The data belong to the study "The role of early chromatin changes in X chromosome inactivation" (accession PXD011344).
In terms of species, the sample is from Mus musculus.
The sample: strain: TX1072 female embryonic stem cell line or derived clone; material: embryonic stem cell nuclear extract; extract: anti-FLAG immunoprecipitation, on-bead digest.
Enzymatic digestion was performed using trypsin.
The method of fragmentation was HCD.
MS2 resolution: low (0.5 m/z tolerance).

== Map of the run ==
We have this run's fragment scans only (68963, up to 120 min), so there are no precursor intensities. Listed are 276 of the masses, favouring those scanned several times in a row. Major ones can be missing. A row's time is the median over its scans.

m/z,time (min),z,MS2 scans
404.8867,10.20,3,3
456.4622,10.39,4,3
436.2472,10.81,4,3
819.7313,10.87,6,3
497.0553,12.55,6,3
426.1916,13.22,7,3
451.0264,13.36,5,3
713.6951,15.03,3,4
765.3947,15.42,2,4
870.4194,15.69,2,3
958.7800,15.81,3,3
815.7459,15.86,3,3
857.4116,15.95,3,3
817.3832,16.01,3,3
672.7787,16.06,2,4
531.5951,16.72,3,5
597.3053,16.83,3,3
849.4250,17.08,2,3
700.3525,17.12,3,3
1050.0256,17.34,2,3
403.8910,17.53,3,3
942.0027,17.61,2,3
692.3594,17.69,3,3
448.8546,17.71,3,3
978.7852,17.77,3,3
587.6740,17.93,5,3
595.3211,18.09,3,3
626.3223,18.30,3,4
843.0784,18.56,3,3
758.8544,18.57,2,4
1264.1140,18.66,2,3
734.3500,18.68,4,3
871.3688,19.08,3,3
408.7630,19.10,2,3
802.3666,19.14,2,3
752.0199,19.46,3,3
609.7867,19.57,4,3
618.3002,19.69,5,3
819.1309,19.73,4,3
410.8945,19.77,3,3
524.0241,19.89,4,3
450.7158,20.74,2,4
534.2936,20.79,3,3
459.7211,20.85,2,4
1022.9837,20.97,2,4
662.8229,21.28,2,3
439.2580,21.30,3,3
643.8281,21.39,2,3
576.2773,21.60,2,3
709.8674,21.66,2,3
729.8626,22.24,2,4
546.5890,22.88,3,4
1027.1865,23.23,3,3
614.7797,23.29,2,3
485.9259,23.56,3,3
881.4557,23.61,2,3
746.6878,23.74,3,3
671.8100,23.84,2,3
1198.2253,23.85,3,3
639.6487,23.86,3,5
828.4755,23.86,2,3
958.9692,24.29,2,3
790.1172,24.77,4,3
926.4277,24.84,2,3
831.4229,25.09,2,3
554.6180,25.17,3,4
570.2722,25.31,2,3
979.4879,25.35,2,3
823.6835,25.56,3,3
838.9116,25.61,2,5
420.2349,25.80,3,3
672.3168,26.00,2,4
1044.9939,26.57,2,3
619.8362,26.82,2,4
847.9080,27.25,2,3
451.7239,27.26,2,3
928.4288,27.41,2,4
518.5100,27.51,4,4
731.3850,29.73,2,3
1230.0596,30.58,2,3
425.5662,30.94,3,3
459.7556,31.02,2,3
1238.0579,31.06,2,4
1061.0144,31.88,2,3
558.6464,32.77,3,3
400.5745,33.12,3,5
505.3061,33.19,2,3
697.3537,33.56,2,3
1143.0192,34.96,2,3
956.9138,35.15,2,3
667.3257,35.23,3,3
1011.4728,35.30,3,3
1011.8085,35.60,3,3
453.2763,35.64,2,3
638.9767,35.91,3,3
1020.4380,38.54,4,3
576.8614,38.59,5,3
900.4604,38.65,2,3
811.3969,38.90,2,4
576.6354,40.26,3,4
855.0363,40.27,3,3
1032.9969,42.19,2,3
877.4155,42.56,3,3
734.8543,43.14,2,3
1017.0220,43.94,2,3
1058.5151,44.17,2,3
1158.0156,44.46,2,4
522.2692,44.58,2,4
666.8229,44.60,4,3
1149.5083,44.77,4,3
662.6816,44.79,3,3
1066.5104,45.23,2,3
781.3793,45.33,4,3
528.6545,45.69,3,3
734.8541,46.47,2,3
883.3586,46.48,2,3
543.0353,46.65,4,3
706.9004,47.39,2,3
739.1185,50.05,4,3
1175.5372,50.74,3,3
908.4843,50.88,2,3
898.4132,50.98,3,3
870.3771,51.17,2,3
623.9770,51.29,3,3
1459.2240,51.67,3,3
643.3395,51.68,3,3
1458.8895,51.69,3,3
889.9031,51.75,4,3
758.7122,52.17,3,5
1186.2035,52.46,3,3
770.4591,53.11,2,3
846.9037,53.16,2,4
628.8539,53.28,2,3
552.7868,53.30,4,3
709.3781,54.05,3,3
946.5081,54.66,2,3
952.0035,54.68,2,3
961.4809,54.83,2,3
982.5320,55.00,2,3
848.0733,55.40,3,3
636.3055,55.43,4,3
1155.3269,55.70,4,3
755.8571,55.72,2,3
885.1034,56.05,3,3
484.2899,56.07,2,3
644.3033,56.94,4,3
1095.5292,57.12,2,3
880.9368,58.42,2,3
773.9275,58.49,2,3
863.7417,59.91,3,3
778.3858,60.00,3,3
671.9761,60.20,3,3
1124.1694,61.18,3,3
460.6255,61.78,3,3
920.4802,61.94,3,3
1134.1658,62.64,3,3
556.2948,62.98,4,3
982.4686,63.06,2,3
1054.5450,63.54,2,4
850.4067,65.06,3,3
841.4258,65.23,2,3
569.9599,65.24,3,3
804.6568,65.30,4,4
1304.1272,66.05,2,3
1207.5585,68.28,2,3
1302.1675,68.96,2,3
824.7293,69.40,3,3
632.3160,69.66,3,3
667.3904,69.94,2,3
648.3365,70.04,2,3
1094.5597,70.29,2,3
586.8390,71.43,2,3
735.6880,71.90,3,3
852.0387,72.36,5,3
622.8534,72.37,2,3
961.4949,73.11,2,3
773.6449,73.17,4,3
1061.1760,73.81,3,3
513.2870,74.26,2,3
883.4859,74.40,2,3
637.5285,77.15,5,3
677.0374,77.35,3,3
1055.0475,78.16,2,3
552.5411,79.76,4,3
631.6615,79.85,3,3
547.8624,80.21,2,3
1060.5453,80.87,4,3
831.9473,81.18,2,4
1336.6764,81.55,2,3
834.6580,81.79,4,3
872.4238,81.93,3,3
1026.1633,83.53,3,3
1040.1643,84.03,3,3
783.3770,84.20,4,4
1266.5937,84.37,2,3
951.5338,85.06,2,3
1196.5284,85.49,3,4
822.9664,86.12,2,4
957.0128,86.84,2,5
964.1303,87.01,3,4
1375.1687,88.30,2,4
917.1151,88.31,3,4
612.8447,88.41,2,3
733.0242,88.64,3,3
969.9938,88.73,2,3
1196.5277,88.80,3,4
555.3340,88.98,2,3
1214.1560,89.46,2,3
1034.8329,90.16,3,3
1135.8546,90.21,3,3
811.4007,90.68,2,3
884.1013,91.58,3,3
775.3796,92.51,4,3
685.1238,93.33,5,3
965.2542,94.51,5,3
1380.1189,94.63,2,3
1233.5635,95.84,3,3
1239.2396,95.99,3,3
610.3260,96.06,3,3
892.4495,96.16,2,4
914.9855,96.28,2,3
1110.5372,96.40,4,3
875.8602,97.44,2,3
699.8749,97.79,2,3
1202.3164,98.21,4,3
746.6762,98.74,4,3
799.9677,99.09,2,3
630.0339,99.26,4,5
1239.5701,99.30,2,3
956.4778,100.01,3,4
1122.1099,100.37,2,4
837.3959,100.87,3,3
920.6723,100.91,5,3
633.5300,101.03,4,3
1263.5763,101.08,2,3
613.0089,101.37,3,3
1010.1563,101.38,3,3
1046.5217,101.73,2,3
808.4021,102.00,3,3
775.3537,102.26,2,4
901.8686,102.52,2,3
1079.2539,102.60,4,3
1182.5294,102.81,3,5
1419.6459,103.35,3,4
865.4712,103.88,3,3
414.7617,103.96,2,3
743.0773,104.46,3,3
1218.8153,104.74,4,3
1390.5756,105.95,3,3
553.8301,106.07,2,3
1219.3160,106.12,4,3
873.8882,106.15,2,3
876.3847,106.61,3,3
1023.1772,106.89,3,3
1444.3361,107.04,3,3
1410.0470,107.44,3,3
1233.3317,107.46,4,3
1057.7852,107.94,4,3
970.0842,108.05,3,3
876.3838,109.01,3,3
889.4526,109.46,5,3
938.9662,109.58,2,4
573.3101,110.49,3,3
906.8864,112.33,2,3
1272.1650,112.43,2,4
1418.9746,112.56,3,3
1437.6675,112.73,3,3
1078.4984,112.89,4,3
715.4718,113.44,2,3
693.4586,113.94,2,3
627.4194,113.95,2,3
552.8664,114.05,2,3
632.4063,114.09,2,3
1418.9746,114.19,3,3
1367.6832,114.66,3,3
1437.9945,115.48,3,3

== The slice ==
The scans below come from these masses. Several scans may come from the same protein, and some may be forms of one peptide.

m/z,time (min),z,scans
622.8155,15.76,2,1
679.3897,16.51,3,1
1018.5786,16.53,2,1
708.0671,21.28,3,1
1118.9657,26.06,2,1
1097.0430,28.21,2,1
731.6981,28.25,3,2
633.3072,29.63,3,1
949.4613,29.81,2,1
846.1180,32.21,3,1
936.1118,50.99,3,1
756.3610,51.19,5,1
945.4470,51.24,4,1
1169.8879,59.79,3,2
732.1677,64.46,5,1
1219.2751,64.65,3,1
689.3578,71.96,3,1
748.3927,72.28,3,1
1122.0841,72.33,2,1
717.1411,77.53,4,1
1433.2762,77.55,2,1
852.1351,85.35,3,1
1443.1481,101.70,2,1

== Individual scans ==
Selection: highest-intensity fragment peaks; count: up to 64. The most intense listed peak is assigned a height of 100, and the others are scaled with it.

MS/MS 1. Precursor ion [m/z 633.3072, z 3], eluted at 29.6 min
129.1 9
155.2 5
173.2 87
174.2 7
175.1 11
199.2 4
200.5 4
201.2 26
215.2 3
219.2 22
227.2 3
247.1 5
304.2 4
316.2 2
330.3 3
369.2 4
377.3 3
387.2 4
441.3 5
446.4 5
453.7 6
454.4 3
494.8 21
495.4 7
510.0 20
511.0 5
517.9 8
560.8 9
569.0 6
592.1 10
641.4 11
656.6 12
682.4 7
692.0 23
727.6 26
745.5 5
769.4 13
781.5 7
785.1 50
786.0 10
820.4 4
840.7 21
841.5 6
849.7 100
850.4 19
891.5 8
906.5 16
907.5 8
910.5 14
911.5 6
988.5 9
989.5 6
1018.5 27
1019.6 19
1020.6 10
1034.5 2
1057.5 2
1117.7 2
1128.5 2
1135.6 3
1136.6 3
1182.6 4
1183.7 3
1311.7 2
Annotation:
175.1	y1 +R
304.2	y2 +E
441.3	y3 +H
641.4	y5 +AE
769.4	y6 +K
906.5	y7 +H
453.7	y7^2
1182.6	y9 +YI
592.1	y9^2
1311.7	y10 +E
656.6	y10^2
692.0	y11^2 +A
727.6	y12^2 +A
785.1	y13^2 +D
849.7	y14^2 +E
201.2	b2 +SL
330.3	b3 +E
840.7	y14-H2O^2
173.2	a2
907.5	y7+i
1183.7	y9+i
Rank 1: SLEDAAEYIHKAEHER (confidence 0.99)
From: Ankycorbin (Rai14, Q9EP71)

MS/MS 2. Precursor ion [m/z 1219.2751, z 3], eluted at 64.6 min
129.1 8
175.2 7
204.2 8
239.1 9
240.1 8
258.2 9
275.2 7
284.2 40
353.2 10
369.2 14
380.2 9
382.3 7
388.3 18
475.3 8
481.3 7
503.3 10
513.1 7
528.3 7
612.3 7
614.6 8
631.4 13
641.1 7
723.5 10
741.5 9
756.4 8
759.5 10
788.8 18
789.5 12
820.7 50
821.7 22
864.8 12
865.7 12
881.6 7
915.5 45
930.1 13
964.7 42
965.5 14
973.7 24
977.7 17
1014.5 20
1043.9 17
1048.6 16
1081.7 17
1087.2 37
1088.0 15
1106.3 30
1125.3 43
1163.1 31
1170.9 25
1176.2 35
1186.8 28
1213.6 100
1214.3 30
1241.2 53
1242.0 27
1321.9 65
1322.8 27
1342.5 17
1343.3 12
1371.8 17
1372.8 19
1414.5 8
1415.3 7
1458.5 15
Annotation:
275.2	y2 +QK
388.3	y3 +L
503.3	y4 +D
631.4	y5 +Q
759.5	y6 +K
973.7	y8 +TL
1321.9	y23^2
1458.5	y26^2 +SAD
1087.2	y29^3 +SQE
1125.3	y30^3 +L
284.2	b3 +LGL
612.3	b6 +LSQ
741.5	b7 +E
1014.5	b10 +SAD
964.7	b18^2
1048.6	b20^2 +PA
1106.3	b21^2 +D
1342.5	b25^2
129.1	y1-H2O
258.2	y2-NH3
380.2	y6^2 or b4-NH3
723.5	b7-H2O or y12^2
864.8	b16^2 or y15^2
1170.9	b22^2 or b32^3
1213.6	p-H2O^3
Rank 1: LGLLSQESADGYSHLREAPADEDIDTLKQDLQK (confidence 0.99)
From: Ankycorbin (Rai14, Q9EP71)

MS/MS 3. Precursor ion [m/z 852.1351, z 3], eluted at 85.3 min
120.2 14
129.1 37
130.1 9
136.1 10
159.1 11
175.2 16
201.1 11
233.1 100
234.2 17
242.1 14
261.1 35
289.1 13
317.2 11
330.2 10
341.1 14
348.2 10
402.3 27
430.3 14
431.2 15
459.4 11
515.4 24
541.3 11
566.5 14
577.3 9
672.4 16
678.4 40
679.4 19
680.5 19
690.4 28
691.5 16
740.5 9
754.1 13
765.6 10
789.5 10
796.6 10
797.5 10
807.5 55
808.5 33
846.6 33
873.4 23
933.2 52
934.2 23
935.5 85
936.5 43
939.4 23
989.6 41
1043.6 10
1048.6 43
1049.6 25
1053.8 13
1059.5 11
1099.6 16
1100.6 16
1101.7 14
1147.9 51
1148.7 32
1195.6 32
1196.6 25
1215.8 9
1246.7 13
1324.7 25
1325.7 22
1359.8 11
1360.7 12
Annotation:
175.2	y1 +R
289.1	y2 +N
402.3	y3 +I
515.4	y4 +I
678.4	y5 +Y
807.5	y6 +E
935.5	y7 +Q
1048.6	y8 +L
1195.6	y9 +F
1324.7	y10 +E
933.2	y15^2
989.6	y16^2 +L
1053.8	y17^2 +K
1147.9	y19^2 +ST
765.6	y19^3
261.1	b2 +FI
348.2	b3 +S
577.3	b5 +TK
690.4	b6 +L
566.5	b10^2
1359.8	b12 +VE
939.4	b16^2
789.5	y6-H2O
330.2	b3-H2O
431.2	b4-H2O
233.1	a2
672.4	b6-H2O or b12-NH3^2
754.1	b13^2 or y12-H2O^2
120.2	imm F
136.1	imm Y
679.4	y5+i
691.5	b6+i
808.5	y6+i
936.5	y7+i
1049.6	y8+i
1196.6	y9+i
1325.7	y10+i
Rank 1: FISTKLPDKTVEFLQEYIINR (confidence 0.99)
From: A-kinase anchor protein 8 (Akap8, Q9DBR0)

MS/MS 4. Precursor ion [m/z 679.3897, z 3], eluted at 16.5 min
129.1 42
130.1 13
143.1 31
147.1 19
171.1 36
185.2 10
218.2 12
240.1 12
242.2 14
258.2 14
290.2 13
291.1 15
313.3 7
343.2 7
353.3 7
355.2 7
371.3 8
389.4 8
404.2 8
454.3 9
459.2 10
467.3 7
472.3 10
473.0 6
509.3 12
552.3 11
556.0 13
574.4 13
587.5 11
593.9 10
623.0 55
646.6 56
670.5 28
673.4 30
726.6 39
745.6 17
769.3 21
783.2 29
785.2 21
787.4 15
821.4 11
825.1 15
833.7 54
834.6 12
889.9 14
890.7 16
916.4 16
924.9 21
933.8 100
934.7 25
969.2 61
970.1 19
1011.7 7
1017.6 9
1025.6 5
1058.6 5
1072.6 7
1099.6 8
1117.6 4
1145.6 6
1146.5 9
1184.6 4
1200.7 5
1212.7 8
Annotation:
147.1	y1 +K
218.2	y2 +A
459.2	y4 +LQ
587.5	y5 +K
1072.6	y9
1200.7	y10 +K
726.6	y12^2 +HN
783.2	y13^2 +L
833.7	y14^2 +T
556.0	y14^3
889.9	y15^2 +L
593.9	y15^3
933.8	y16^2 +S
623.0	y16^3
969.2	y17^2 +A
646.6	y17^3
171.1	b2 +VA
258.2	b3 +S
371.3	b4 +L
472.3	b5 +T
129.1	y1-H2O
240.1	b3-H2O
353.3	b4-H2O
454.3	b5-H2O
143.1	a2
673.4	p-H2O^3
Rank 1: VASLTLHNKELQDKLQAK (confidence 0.99)
From: Ankycorbin (Rai14, Q9EP71)

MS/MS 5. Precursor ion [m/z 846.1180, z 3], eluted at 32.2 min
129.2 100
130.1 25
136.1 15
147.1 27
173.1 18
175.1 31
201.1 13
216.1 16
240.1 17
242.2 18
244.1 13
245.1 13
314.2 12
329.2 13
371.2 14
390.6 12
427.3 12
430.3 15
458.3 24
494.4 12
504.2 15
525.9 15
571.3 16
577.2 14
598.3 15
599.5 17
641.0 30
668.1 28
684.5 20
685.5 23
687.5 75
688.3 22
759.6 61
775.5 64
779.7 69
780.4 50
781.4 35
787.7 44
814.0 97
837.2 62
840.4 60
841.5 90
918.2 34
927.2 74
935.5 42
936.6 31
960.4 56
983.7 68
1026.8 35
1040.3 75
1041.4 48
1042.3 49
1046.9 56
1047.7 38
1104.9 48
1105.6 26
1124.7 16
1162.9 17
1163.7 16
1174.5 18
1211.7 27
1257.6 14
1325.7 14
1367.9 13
Annotation:
175.1	y1 +R
390.6	y6^2
1124.7	y10
927.2	y17^2
983.7	y18^2 +L
1040.3	y19^2 +I
1104.9	y20^2 +E
779.7	y21^3 +K
201.1	b2 +IS
329.2	b3 +K
458.3	b4 +E
571.3	b5 +I
684.5	b6 +L
173.1	a2
430.3	a4
1211.7	b11 or y11
1325.7	y12 or b12
840.4	p-H2O^3
Rank 1: ISKEILTQGQLNSTSGVNKESFR (confidence 0.99)
From: Lysine-specific demethylase 9 (Rsbn1, Q80T69)

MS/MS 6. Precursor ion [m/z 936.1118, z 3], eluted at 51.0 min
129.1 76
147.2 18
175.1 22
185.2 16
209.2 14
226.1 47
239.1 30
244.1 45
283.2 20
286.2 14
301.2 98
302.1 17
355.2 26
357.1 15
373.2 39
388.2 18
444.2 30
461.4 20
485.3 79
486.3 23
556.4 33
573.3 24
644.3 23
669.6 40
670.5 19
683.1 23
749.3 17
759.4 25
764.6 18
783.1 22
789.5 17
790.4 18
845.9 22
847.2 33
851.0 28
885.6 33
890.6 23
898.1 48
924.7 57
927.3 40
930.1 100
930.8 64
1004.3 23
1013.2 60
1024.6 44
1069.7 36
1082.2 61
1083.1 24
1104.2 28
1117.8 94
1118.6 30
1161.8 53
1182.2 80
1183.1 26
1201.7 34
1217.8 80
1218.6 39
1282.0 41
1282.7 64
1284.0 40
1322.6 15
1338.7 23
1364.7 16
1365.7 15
Annotation:
147.2	y1 +K
301.2	y3 +PG
388.2	y4 +S
485.3	y5 +P
556.4	y6 +A
885.6	y9 +TDL
1201.7	y12 +STQ
1338.7	y13 +H
851.0	y16^2 +QSF
924.7	y17^2 +F
1024.6	y19^2 +LS
1082.2	y20^2 +D
1117.8	y21^2 +A
1182.2	y22^2 +E
1217.8	y23^2 +A
1282.0	y24^2 +E
244.1	b2 +DK
373.2	b3 +E
444.2	b4 +A
573.3	b5 +E
644.3	b6 +A
759.4	b7 +D
847.2	b15^2
1069.7	b19^2
1161.8	b21^2 +LA
129.1	y1-H2O
283.2	y3-H2O
226.1	b2-H2O
355.2	b3-H2O
669.6	y7 or y13^2
930.1	p-H2O^3
486.3	y5+i
Rank 1: DKEAEADLSFQSFHSTQTDLAPSPGK (confidence 0.99)
From: Ankycorbin (Rai14, Q9EP71)

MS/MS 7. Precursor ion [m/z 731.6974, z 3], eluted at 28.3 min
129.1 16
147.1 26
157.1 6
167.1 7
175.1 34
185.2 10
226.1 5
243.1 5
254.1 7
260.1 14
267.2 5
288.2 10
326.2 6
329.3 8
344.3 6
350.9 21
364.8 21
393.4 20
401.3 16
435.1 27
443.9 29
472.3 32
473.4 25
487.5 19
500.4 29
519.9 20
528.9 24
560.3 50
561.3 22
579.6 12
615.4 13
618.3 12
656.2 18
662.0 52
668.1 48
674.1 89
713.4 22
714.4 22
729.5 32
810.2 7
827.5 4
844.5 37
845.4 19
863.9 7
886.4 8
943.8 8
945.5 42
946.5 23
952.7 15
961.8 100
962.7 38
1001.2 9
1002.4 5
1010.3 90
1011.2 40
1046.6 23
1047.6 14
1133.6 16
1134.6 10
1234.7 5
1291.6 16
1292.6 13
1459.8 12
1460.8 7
Annotation:
288.2	y2 +IR
401.3	y3 +I
500.4	y4 +V
615.4	y5 +D
729.5	y6 +N
844.5	y7 +D
945.5	y8 +T
1046.6	y9 +T
1133.6	y10 +S
1234.7	y11 +T
1291.6	y12 +G
1459.8	y14 +PA
863.9	y16^2 +EH
961.8	y18^2 +PV
674.1	y19^3 +P
185.2	b4^2
827.5	y7-NH3
952.7	y18-H2O^2
254.1	b3-H2O
147.1	a2
175.1	b2 or y1
1001.2	b20-H2O^2 or y19-H2O^2
1010.3	y19^2 or b20^2
845.4	y7+i
946.5	y8+i
1047.6	y9+i
1134.6	y10+i
1292.6	y12+i
1460.8	y14+i
Rank 1: SSPPVEHPAGTSTTDNDVIIR (confidence 0.99)
From: Ankycorbin (Rai14, Q9EP71)

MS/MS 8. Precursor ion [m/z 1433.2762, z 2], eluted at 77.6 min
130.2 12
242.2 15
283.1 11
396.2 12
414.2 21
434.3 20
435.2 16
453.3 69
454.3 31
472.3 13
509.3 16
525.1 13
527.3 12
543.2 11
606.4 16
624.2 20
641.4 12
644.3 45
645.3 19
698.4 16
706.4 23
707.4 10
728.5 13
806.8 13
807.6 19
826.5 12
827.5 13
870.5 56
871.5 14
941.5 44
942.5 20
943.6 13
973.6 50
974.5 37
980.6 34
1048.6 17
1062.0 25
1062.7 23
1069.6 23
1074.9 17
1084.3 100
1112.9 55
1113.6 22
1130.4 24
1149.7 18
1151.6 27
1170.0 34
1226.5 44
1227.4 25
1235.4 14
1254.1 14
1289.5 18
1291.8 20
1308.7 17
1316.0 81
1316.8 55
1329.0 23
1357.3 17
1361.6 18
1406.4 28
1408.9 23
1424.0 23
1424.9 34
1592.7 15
Annotation:
434.3	y4
644.3	y6 +PL
870.5	y8 +PE
941.5	y9 +A
1069.6	y10 +K
1408.9	y13 +PEI
1084.3	y20^2
1112.9	y21^2 +G
1170.0	y22^2 +N
1226.5	y23^2 +L
414.2	b5
527.3	b6 +L
641.4	b7 +N
698.4	b8 +G
242.2	y2-H2O
283.1	b4-H2O
396.2	b5-H2O
509.3	b6-H2O
1149.7	b12-H2O
1424.0	p-H2O^2
645.3	y6+i
871.5	y8+i
942.5	y9+i
Rank 1: AAGTLLNGPPQFSTTPEIKAPEPLSSLK with an M+1 precursor (confidence 0.90)
From: CCR4-NOT transcription complex subunit 3 (Cnot3, Q8K0V4)

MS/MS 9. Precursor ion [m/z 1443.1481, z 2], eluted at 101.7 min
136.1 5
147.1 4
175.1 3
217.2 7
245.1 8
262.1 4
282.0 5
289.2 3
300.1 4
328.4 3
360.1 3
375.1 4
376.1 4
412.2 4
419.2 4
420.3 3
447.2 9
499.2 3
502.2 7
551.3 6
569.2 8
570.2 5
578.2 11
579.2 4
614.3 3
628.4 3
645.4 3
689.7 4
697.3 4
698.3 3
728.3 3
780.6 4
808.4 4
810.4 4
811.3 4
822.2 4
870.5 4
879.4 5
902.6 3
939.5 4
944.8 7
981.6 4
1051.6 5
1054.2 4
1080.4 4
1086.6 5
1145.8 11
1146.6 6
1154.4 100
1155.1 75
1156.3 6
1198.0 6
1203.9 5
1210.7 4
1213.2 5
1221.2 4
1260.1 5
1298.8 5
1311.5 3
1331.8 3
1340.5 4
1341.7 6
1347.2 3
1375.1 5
Annotation:
289.2	y3 +GGR
697.3	y6 +NYM
810.4	y7 +L
939.5	y8 +E
1341.7	y11 +TWN(deam)
870.5	y15^2
1154.4	y21^2
300.1	b3 +SDP
447.2	b4 +F
578.2	b5 +M
1145.8	y21-H2O^2
282.0	b3-H2O
419.2	a4
902.6	a9
136.1	imm Y
579.2	b5+i
Rank 1: SDPFMPPSASEPLSTTWN(deam)ELNYMGGR (confidence 0.80); else SDPFMPPSASEPLSTTWNELNYMGGR with an M+1 precursor (confidence 0.10)
From: A-kinase anchor protein 8 (Akap8, Q9DBR0)

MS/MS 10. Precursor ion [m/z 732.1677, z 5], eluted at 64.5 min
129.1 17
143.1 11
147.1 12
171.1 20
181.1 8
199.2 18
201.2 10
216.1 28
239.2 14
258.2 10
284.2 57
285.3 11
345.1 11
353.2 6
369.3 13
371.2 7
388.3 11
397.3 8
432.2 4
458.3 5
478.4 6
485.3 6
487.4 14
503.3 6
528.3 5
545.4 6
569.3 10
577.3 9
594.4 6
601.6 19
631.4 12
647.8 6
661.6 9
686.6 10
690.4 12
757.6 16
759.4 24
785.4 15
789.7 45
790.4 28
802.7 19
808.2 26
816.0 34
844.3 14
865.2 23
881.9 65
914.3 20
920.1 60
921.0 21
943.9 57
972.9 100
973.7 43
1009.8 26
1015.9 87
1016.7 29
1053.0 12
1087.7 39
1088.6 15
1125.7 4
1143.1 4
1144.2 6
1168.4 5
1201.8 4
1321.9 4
Annotation:
147.1	y1 +K
388.3	y3 +LQ
503.3	y4 +D
631.4	y5 +Q
759.4	y6 +K
487.4	y8^2 +TL
1201.8	y10 +ID
601.6	y10^2
1168.4	y20^2
881.9	y23^3 +GYS
943.9	y25^3 +AD
972.9	y26^3 +S
1015.9	y27^3 +E
171.1	b2 +LG
284.2	b3 +L
397.3	b4 +L
129.1	y1-H2O
258.2	y2-NH3
485.3	y4-H2O
594.4	b6-H2O
143.1	a2
369.3	a4
920.1	y24^3 or b17-H2O^2
Rank 1: LGLLSQESADGYSHLREAPADEDIDTLKQDLQK with an M+1 precursor (confidence 0.85)
From: Ankycorbin (Rai14, Q9EP71)

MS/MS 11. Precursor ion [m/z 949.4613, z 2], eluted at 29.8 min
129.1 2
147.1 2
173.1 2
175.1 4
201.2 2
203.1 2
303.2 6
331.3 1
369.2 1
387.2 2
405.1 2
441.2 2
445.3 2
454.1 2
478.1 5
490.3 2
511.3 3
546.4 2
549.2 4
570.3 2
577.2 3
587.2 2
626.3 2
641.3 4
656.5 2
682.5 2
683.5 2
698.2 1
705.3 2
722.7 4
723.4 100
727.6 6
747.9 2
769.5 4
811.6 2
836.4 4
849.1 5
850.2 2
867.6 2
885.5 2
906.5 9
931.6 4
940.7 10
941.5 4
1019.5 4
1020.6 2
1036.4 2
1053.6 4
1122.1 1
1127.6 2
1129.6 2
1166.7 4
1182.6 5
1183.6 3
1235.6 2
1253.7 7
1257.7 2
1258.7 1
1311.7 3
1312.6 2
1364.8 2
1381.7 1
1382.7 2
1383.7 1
The same neutral mass as scan 1, at another charge and at about the same time. Shared peaks include scan 1's b2, y1, y3, y5, y6, y7, y9 and y12^2.
Annotation:
175.1	y1 +R
441.2	y3 +HE
641.3	y5 +AE
769.5	y6 +K
906.5	y7 +H
1019.5	y8 +I
1182.6	y9 +Y
727.6	y12^2 +AAE
201.2	b2 +SL
445.3	b4 +ED
1129.6	b10
1257.7	b11 +K
1364.8	y11-H2O
173.1	a2
940.7	p-H2O^2
1020.6	y8+i
1183.6	y9+i
1258.7	b11+i
Rank 1: SLEDAAEYIHKAEHER (confidence 0.90)
From: Ankycorbin (Rai14, Q9EP71)

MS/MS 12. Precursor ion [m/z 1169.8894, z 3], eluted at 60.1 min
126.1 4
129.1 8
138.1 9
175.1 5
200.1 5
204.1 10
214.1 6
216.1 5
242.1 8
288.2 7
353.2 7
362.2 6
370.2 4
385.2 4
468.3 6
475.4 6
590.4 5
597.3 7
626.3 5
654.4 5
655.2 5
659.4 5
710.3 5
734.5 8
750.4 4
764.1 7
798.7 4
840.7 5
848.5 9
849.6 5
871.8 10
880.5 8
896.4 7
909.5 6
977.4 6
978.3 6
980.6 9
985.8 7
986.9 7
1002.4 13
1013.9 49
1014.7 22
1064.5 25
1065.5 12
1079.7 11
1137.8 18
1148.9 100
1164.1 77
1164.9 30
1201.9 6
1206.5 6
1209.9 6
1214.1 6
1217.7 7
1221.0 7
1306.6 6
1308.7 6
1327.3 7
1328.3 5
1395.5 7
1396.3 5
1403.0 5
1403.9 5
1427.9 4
Annotation:
138.1	y2^2 +QK
362.2	y3 +S
475.4	y4 +L
590.4	y5 +D
734.5	y7 +GS
848.5	y8 +N
977.4	y9 +E
1064.5	y10 +S
1306.6	y12 +EI
1327.3	y24^2
242.1	b2 +QL
370.2	b3 +Q
880.5	b15^2
659.4	y6-H2O
353.2	b3-NH3
468.3	b4-NH3
597.3	b5-NH3
214.1	a2
871.8	b15-H2O^2 or b15-NH3^2
1164.1	p-H2O^3
849.6	y8+i
1065.5	y10+i
Rank 1: QLQDELQSQRTDTLCLNNTEISENGSDLSQK (confidence 0.90)
From: Ankycorbin (Rai14, Q9EP71)

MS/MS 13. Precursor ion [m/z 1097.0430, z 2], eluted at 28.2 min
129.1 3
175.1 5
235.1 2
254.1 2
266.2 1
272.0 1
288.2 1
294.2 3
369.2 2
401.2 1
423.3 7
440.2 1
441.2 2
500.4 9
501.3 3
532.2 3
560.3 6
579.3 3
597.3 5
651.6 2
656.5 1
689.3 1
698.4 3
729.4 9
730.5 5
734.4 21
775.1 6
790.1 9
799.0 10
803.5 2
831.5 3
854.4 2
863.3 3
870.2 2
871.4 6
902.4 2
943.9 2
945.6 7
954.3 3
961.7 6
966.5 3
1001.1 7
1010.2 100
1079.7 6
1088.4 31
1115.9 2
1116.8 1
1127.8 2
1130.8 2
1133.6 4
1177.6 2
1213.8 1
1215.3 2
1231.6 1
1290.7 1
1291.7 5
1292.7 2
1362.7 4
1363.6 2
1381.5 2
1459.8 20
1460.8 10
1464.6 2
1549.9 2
The same neutral mass as scan 7, in a different charge state and at about the same time. Recurring here: scan 7's y2, y4, y6, y8, y10, y12, y14 and y18^2.
Annotation:
288.2	y2 +IR
500.4	y4 +VI
729.4	y6 +ND
945.6	y8 +TD
1133.6	y10 +ST
1291.7	y12 +GT
1362.7	y13 +A
1459.8	y14 +P
799.0	y15^2 +H
961.7	y18^2 +PVE
369.2	b4
597.3	b6 +VE
734.4	b7 +H
831.5	b8 +P
902.4	b9 +A
579.3	b6-H2O
790.1	b16^2 or y15-H2O^2
1010.2	y19^2 or b20^2
1088.4	p-H2O^2
501.3	y4+i
1292.7	y12+i
1363.6	y13+i
1460.8	y14+i
Rank 1: SSPPVEHPAGTSTTDNDVIIR (confidence 0.99)
From: Ankycorbin (Rai14, Q9EP71)

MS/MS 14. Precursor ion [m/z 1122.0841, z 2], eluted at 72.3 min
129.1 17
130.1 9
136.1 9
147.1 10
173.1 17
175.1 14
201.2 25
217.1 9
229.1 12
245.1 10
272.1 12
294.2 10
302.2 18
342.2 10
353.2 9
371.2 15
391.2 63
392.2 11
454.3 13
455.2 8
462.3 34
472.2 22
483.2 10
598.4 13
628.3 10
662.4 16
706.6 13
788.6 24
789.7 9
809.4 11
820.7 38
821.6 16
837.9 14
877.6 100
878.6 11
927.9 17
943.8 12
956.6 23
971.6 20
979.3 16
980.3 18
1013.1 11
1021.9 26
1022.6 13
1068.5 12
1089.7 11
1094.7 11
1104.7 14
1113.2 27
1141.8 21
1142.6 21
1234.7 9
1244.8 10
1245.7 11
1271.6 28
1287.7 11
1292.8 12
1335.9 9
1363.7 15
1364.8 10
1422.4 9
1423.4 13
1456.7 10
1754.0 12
Annotation:
147.1	y1 +K
294.2	y2 +F
391.2	y3 +P
462.3	y4 +A
662.4	y6 +AE
809.4	y7 +F
956.6	y8 +F
1142.6	y10 +SV
1271.6	y11 +E
1456.7	y13 +GK
1754.0	y16 +PLS
877.6	y16^2
971.6	y18^2 +ST
201.2	b2 +SI
302.2	b3 +T
1287.7	b13
129.1	y1-H2O
371.2	b4-H2O
472.2	b5-H2O
173.1	a2
1113.2	p-H2O^2
392.2	y3+i
Rank 1: SITSTPLSGKESVFFAEAPFK (confidence 0.99)
From: Ankycorbin (Rai14, Q9EP71)

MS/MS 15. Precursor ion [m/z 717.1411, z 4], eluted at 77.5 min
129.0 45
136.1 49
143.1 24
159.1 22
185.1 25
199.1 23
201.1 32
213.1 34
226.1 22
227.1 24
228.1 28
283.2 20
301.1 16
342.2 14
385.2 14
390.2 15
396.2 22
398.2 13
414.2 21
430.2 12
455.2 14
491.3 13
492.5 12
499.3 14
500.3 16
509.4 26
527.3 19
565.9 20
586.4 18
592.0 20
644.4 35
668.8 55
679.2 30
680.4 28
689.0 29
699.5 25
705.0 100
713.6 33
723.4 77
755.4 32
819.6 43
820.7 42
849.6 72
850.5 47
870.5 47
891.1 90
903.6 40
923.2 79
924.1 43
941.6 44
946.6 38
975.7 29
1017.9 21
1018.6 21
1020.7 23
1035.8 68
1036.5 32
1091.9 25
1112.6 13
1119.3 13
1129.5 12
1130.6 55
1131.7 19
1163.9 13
Annotation:
644.4	y6
870.5	y8 +PE
941.6	y9 +A
592.0	y11^2 +IK
705.0	y13^2 +PE
755.4	y14^2 +T
849.6	y16^2 +ST
923.2	y17^2 +F
1035.8	y19^2 +PQ
723.4	y20^3 +P
1112.6	y21^2 +G
143.1	b2 +AA
301.1	b4 +GT
414.2	b5 +L
527.3	b6 +L
1020.7	b11
129.0	y1-H2O
283.2	b4-H2O
396.2	b5-H2O
509.4	b6-H2O
Rank 1: AAGTLLNGPPQFSTTPEIKAPEPLSSLK with an M+1 precursor (confidence 0.98)
From: CCR4-NOT transcription complex subunit 3 (Cnot3, Q8K0V4)

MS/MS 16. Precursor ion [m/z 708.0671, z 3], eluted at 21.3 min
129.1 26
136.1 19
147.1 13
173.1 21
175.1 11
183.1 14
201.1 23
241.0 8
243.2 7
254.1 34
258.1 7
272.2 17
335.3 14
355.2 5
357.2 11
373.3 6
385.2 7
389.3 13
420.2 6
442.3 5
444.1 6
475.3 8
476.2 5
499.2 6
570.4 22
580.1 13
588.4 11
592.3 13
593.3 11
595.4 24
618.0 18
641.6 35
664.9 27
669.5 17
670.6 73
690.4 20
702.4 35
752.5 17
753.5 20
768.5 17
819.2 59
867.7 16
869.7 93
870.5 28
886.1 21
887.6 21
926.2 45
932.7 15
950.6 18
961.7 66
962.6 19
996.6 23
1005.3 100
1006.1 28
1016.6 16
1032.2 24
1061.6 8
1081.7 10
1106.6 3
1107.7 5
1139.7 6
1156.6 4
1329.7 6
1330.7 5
Annotation:
147.1	y1 +K
389.3	y3 +LE
588.4	y5 +AK
887.6	y8 +AEV
1016.6	y9 +E
420.2	y11^3 +NK
1329.7	y12 +A
819.2	y15^2 +GHL
869.7	y16^2 +T
580.1	y16^3
926.2	y17^2 +L
618.0	y17^3
961.7	y18^2 +A
641.6	y18^3
1005.3	y19^2 +S
670.6	y19^3
201.1	b2 +IS
272.2	b3 +A
385.2	b4 +L
1106.6	b11
867.7	b17^2
129.1	y1-H2O
258.1	y2-H2O
499.2	y4-H2O
570.4	y5-H2O
870.5	y8-NH3
183.1	b2-H2O
254.1	b3-H2O
173.1	a2
357.2	a4
702.4	p-H2O^3
1330.7	y12+i
Rank 1: ISALTGHLANKEAEVAKLEK (confidence 0.99)
From: Ankycorbin (Rai14, Q9EP71)

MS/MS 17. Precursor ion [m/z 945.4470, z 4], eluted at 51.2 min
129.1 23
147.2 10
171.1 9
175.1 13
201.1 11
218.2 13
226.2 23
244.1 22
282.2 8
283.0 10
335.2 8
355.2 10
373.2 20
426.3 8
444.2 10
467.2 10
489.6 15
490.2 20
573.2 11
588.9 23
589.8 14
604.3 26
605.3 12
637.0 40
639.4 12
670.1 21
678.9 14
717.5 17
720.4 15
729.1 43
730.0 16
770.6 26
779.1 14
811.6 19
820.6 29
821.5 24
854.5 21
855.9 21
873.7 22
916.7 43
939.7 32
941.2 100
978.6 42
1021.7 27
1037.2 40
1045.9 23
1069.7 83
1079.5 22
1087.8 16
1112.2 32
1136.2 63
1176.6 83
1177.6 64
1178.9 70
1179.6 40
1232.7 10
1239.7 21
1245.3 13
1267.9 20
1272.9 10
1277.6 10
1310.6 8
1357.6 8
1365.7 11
Annotation:
147.2	y1 +K
218.2	y2 +A
604.3	y6
717.5	y7 +I
637.0	y13^2
729.1	y15^2 +PS
1112.2	y32^3
1136.2	y33^3 +A
1178.9	y34^3 +E
244.1	b2 +DK
373.2	b3 +E
444.2	b4 +A
573.2	b5 +E
1069.7	b19^2
129.1	y1-H2O
201.1	y2-NH3
490.2	y5-NH3
226.2	b2-H2O
355.2	b3-H2O
426.3	b4-H2O
854.5	b8-H2O
1272.9	y25^2 or y13
605.3	y6+i
Rank 1: DKEAEADLSFQSFHSTQTDLAPSPGKASDIPSSDAK with an M+1 precursor (confidence 0.45); else DKEAEADLSFQSFHSTQ(deam)TDLAPSPGKASDIPSSDAK (confidence 0.15); else DKEAEADLSFQ(deam)SFHSTQTDLAPSPGKASDIPSSDAK (confidence 0.05)
From: Ankycorbin (Rai14, Q9EP71), if the peptide is right

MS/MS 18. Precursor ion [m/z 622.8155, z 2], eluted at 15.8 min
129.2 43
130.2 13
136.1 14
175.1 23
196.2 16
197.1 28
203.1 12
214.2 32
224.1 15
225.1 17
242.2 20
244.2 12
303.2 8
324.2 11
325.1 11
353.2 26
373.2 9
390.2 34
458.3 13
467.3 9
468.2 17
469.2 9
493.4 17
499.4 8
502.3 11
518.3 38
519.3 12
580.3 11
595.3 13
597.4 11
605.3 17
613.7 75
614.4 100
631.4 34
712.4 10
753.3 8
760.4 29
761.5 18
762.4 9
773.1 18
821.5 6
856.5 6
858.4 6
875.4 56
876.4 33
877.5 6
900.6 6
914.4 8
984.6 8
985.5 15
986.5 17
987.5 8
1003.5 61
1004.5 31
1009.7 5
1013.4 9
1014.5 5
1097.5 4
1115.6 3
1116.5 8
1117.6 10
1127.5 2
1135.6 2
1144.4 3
Annotation:
175.1	y1 +R
303.2	y2 +Q
390.2	y3 +S
518.3	y4 +Q
631.4	y5 +L
760.4	y6 +E
875.4	y7 +D
1003.5	y8 +Q
502.3	y8^2
1116.5	y9 +L
242.2	b2 +QL
373.2	y3-NH3
858.4	y7-NH3
986.5	y8-NH3
493.4	y8-H2O^2
224.1	b2-H2O
225.1	b2-NH3
353.2	b3-NH3
467.3	b4-H2O
468.2	b4-NH3
597.4	b5-NH3
214.2	a2
914.4	a8
613.7	p-H2O^2
519.3	y4+i
761.5	y6+i
876.4	y7+i
987.5	y8-NH3+i
1004.5	y8+i
Rank 1: QLQDELQSQR (confidence 0.99)
From: Ankycorbin (Rai14, Q9EP71)

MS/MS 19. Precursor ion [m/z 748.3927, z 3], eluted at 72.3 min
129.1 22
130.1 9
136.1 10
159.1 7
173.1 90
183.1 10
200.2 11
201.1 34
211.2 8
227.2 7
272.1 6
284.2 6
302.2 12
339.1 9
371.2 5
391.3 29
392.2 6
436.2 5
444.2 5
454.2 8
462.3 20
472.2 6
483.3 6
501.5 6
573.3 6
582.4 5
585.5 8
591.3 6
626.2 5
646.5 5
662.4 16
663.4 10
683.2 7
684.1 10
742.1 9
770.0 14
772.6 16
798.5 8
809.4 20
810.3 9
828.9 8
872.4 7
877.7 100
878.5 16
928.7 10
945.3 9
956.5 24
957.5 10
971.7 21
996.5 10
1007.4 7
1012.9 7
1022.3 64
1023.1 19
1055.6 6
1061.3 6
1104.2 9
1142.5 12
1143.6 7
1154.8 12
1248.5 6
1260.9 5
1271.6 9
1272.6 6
Same neutral mass as scan 14, in a different charge state and at about the same time. Shared peaks include scan 14's y4, y6, y7, y8, y10, y11, y16^2 and y18^2.
Annotation:
391.3	y3 +PFK
462.3	y4 +A
591.3	y5 +E
662.4	y6 +A
809.4	y7 +F
956.5	y8 +F
1055.6	y9 +V
1142.5	y10 +S
1271.6	y11 +E
772.6	y14^2 +SGK
828.9	y15^2 +L
877.7	y16^2 +P
971.7	y18^2 +ST
1022.3	y19^2 +T
201.1	b2 +SI
302.2	b3 +T
129.1	y1-H2O
444.2	y4-H2O
573.3	y5-H2O
183.1	b2-H2O
284.2	b3-H2O
371.2	b4-H2O
472.2	b5-H2O
173.1	a2
392.2	y3+i
810.3	y7+i
957.5	y8+i
1143.6	y10+i
1272.6	y11+i
Rank 1: SITSTPLSGKESVFFAEAPFK (confidence 0.99)
From: Ankycorbin (Rai14, Q9EP71)

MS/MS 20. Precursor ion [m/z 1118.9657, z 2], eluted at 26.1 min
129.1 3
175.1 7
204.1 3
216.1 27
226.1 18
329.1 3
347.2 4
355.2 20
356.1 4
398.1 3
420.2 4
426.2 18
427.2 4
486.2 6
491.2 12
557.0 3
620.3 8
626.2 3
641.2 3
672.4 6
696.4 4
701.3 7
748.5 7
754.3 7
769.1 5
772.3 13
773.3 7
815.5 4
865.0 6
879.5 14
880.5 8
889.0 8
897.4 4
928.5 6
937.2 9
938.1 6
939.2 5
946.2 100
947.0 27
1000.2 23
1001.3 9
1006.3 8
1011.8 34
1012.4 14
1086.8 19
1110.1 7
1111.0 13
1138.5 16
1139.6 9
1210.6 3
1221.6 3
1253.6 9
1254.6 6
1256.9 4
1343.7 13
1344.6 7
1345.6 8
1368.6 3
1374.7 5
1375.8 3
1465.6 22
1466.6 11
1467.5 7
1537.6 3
Annotation:
175.1	y1 +R
420.2	y3 +MN
491.2	y4 +A
620.3	y5 +E
748.5	y6 +K
879.5	y7 +M
1138.5	y10 +SGD
1253.6	y11 +D
1368.6	y12 +D
1465.6	y13 +P
897.4	y16^2 +QEA
946.2	y17^2 +P
1011.8	y18^2 +M
216.1	b2 +SQ
347.2	b3 +M
701.3	b6 +PQE
772.3	b7 +A
329.1	b3-H2O
426.2	b4-H2O
754.3	b7-H2O
1110.1	p-H2O^2
773.3	b7+i
880.5	y7+i
1139.6	y10+i
1254.6	y11+i
1466.6	y13+i
Rank 1: SQMPQEAPDDSGDMKEAMNR (confidence 0.99)
From: Ankycorbin (Rai14, Q9EP71)

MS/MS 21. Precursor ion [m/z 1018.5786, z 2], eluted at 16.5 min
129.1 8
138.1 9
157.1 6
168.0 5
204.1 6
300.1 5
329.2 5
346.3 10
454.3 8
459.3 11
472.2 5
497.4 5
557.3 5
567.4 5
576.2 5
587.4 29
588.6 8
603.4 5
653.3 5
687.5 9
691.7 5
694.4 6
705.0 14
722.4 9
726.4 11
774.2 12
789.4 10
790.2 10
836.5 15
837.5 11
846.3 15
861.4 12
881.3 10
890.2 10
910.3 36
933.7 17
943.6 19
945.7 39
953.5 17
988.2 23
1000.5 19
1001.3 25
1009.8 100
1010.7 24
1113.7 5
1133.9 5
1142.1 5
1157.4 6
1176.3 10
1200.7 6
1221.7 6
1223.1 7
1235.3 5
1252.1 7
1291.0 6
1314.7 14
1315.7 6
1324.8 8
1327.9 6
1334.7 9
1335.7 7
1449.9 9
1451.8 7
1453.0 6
The same neutral mass as scan 4, in a different charge state and at about the same time. Shared peaks include that scan's b5, y4, y5, y10, y12^2, y15^2 and y16^2.
Annotation:
346.3	y3 +QAK
459.3	y4 +L
587.4	y5 +K
943.6	y8 +LQD
1200.7	y10 +KE
1314.7	y11 +N
1451.8	y12 +H
726.4	y12^2
890.2	y15^2 +LTL
933.7	y16^2 +S
472.2	b5
722.4	b7 +LH
836.5	b8 +N
1334.7	b12
1449.9	b13 +D
789.4	b14^2 +K
910.3	b16^2 +LQ
945.7	b17^2 +A
129.1	y1-H2O
329.2	y3-NH3
774.2	y13-H2O^2
454.3	b5-H2O
567.4	b6-H2O
557.3	a6
694.4	a7
1009.8	p-H2O^2
1315.7	y11+i
1335.7	b12+i
Rank 1: VASLTLHNKELQDKLQAK (confidence 0.99)
From: Ankycorbin (Rai14, Q9EP71)

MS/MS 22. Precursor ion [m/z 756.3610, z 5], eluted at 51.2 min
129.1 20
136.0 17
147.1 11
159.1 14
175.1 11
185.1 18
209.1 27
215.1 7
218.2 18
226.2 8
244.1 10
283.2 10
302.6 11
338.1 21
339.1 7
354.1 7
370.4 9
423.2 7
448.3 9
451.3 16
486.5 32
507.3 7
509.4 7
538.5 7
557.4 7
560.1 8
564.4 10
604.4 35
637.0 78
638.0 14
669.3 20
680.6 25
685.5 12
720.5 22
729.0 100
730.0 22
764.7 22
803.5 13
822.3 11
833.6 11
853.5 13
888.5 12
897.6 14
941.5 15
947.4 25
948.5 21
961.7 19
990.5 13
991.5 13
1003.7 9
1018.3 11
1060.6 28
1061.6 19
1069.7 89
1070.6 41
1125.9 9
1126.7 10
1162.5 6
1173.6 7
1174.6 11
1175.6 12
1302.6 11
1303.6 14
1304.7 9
Compared with scan 6, the neutral mass is about 971.46 Da heavier. The peaks in common include scan 6's b2, b19^2 and y1.
Annotation:
147.1	y1 +K
218.2	y2 +A
507.3	y5 +SSD
604.4	y6 +P
990.5	y10
560.1	y11^2 +K
1175.6	y12 +G
637.0	y13^2 +P
680.6	y14^2 +S
729.0	y15^2 +P
244.1	b2 +DK
803.5	b14^2
897.6	b16^2 +ST
961.7	b17^2 +Q
1069.7	b19^2 +TD
1125.9	b20^2 +L
129.1	y1-H2O
226.2	b2-H2O
941.5	b9-H2O
1303.6	b12-H2O
1060.6	b19-H2O^2
1304.7	b12-H2O+i
Rank 1: DKEAEADLSFQSFHSTQTDLAPSPGKASDIPSSDAK (confidence 0.90)
From: Ankycorbin (Rai14, Q9EP71)

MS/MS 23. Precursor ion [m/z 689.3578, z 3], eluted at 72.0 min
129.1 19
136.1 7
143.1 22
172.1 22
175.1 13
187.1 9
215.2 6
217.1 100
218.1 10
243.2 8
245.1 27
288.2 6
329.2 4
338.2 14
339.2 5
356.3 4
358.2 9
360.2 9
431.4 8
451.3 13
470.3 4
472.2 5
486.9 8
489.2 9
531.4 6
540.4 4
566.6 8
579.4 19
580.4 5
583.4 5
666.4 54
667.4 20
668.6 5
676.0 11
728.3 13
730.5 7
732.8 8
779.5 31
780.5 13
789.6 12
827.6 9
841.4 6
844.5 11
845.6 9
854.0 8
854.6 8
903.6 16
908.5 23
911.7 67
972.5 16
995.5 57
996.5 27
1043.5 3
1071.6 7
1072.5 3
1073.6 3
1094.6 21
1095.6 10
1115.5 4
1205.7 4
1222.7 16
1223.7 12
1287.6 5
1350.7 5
Annotation:
175.1	y1 +R
338.2	y2 +Y
451.3	y3 +L
579.4	y4 +Q
666.4	y5 +S
779.5	y6 +L
908.5	y7 +E
995.5	y8 +S
1094.6	y9 +V
1222.7	y10 +Q
1350.7	y11 +K
676.0	y11^2
732.8	y12^2 +N
789.6	y13^2 +L
854.0	y14^2 +E
911.7	y15^2 +D
245.1	b2 +MI
360.2	b3 +D
489.2	b4 +E
844.5	b7 +LNK
972.5	b8 +Q
486.9	b8^2
1071.6	b9 +V
1287.6	b11 +SE
1205.7	y10-NH3
217.1	a2
136.1	imm Y
580.4	y4+i
667.4	y5+i
780.5	y6+i
996.5	y8+i
1072.5	b9+i
1095.6	y9+i
1223.7	y10+i
Rank 1: MIDELNKQVSELSQLYR (confidence 0.99)
From: Ankycorbin (Rai14, Q9EP71)

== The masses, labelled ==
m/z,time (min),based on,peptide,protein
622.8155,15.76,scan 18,QLQDELQSQR,Rai14
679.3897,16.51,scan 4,VASLTLHNKELQDKLQAK,Rai14
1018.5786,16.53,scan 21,VASLTLHNKELQDKLQAK,Rai14
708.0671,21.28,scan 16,ISALTGHLANKEAEVAKLEK,Rai14
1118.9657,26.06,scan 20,SQMPQEAPDDSGDMKEAMNR,Rai14
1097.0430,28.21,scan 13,SSPPVEHPAGTSTTDNDVIIR,Rai14
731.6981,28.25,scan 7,SSPPVEHPAGTSTTDNDVIIR,Rai14
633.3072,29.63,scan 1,SLEDAAEYIHKAEHER,Rai14
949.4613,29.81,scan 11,SLEDAAEYIHKAEHER,Rai14
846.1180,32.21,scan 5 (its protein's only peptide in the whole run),ISKEILTQGQLNSTSGVNKESFR,Rsbn1 (rests on one peptide)
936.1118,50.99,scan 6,DKEAEADLSFQSFHSTQTDLAPSPGK,Rai14
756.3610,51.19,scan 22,DKEAEADLSFQSFHSTQTDLAPSPGKASDIPSSDAK,Rai14
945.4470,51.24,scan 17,DKEAEADLSFQSFHSTQTDLAPSPGKASDIPSSDAK with an M+1 precursor (only a guess),"Rai14, if the peptide is right"
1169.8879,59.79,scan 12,QLQDELQSQRTDTLCLNNTEISENGSDLSQK,Rai14
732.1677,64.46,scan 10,LGLLSQESADGYSHLREAPADEDIDTLKQDLQK with an M+1 precursor,Rai14
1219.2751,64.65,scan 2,LGLLSQESADGYSHLREAPADEDIDTLKQDLQK,Rai14
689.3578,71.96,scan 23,MIDELNKQVSELSQLYR,Rai14
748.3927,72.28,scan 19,SITSTPLSGKESVFFAEAPFK,Rai14
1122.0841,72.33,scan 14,SITSTPLSGKESVFFAEAPFK,Rai14
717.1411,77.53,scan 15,AAGTLLNGPPQFSTTPEIKAPEPLSSLK with an M+1 precursor,Cnot3
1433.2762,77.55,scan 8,AAGTLLNGPPQFSTTPEIKAPEPLSSLK with an M+1 precursor,Cnot3
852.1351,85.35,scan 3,FISTKLPDKTVEFLQEYIINR,Akap8
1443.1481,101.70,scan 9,SDPFMPPSASEPLSTTWN(deam)ELNYMGGR (uncertain),Akap8

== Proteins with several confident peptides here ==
- Scans 1, 2, 4, 6, 7, 10, 11, 12, 13, 14, 16, 18, 19, 20, 21, 22 and 23: 12 peptides of Ankycorbin (Rai14, Q9EP71). These scans cover residues 293-313, 356-373, 377-433, 455-485, 509-541, 617-653, 667-682 and 750-769 of its 979 residues. Scan 17 may belong here too.
- Scans 3 and 9: 2 peptides of A-kinase anchor protein 8 (Akap8, Q9DBR0). These scans cover residues 207-232 and 417-437 of its 687 residues.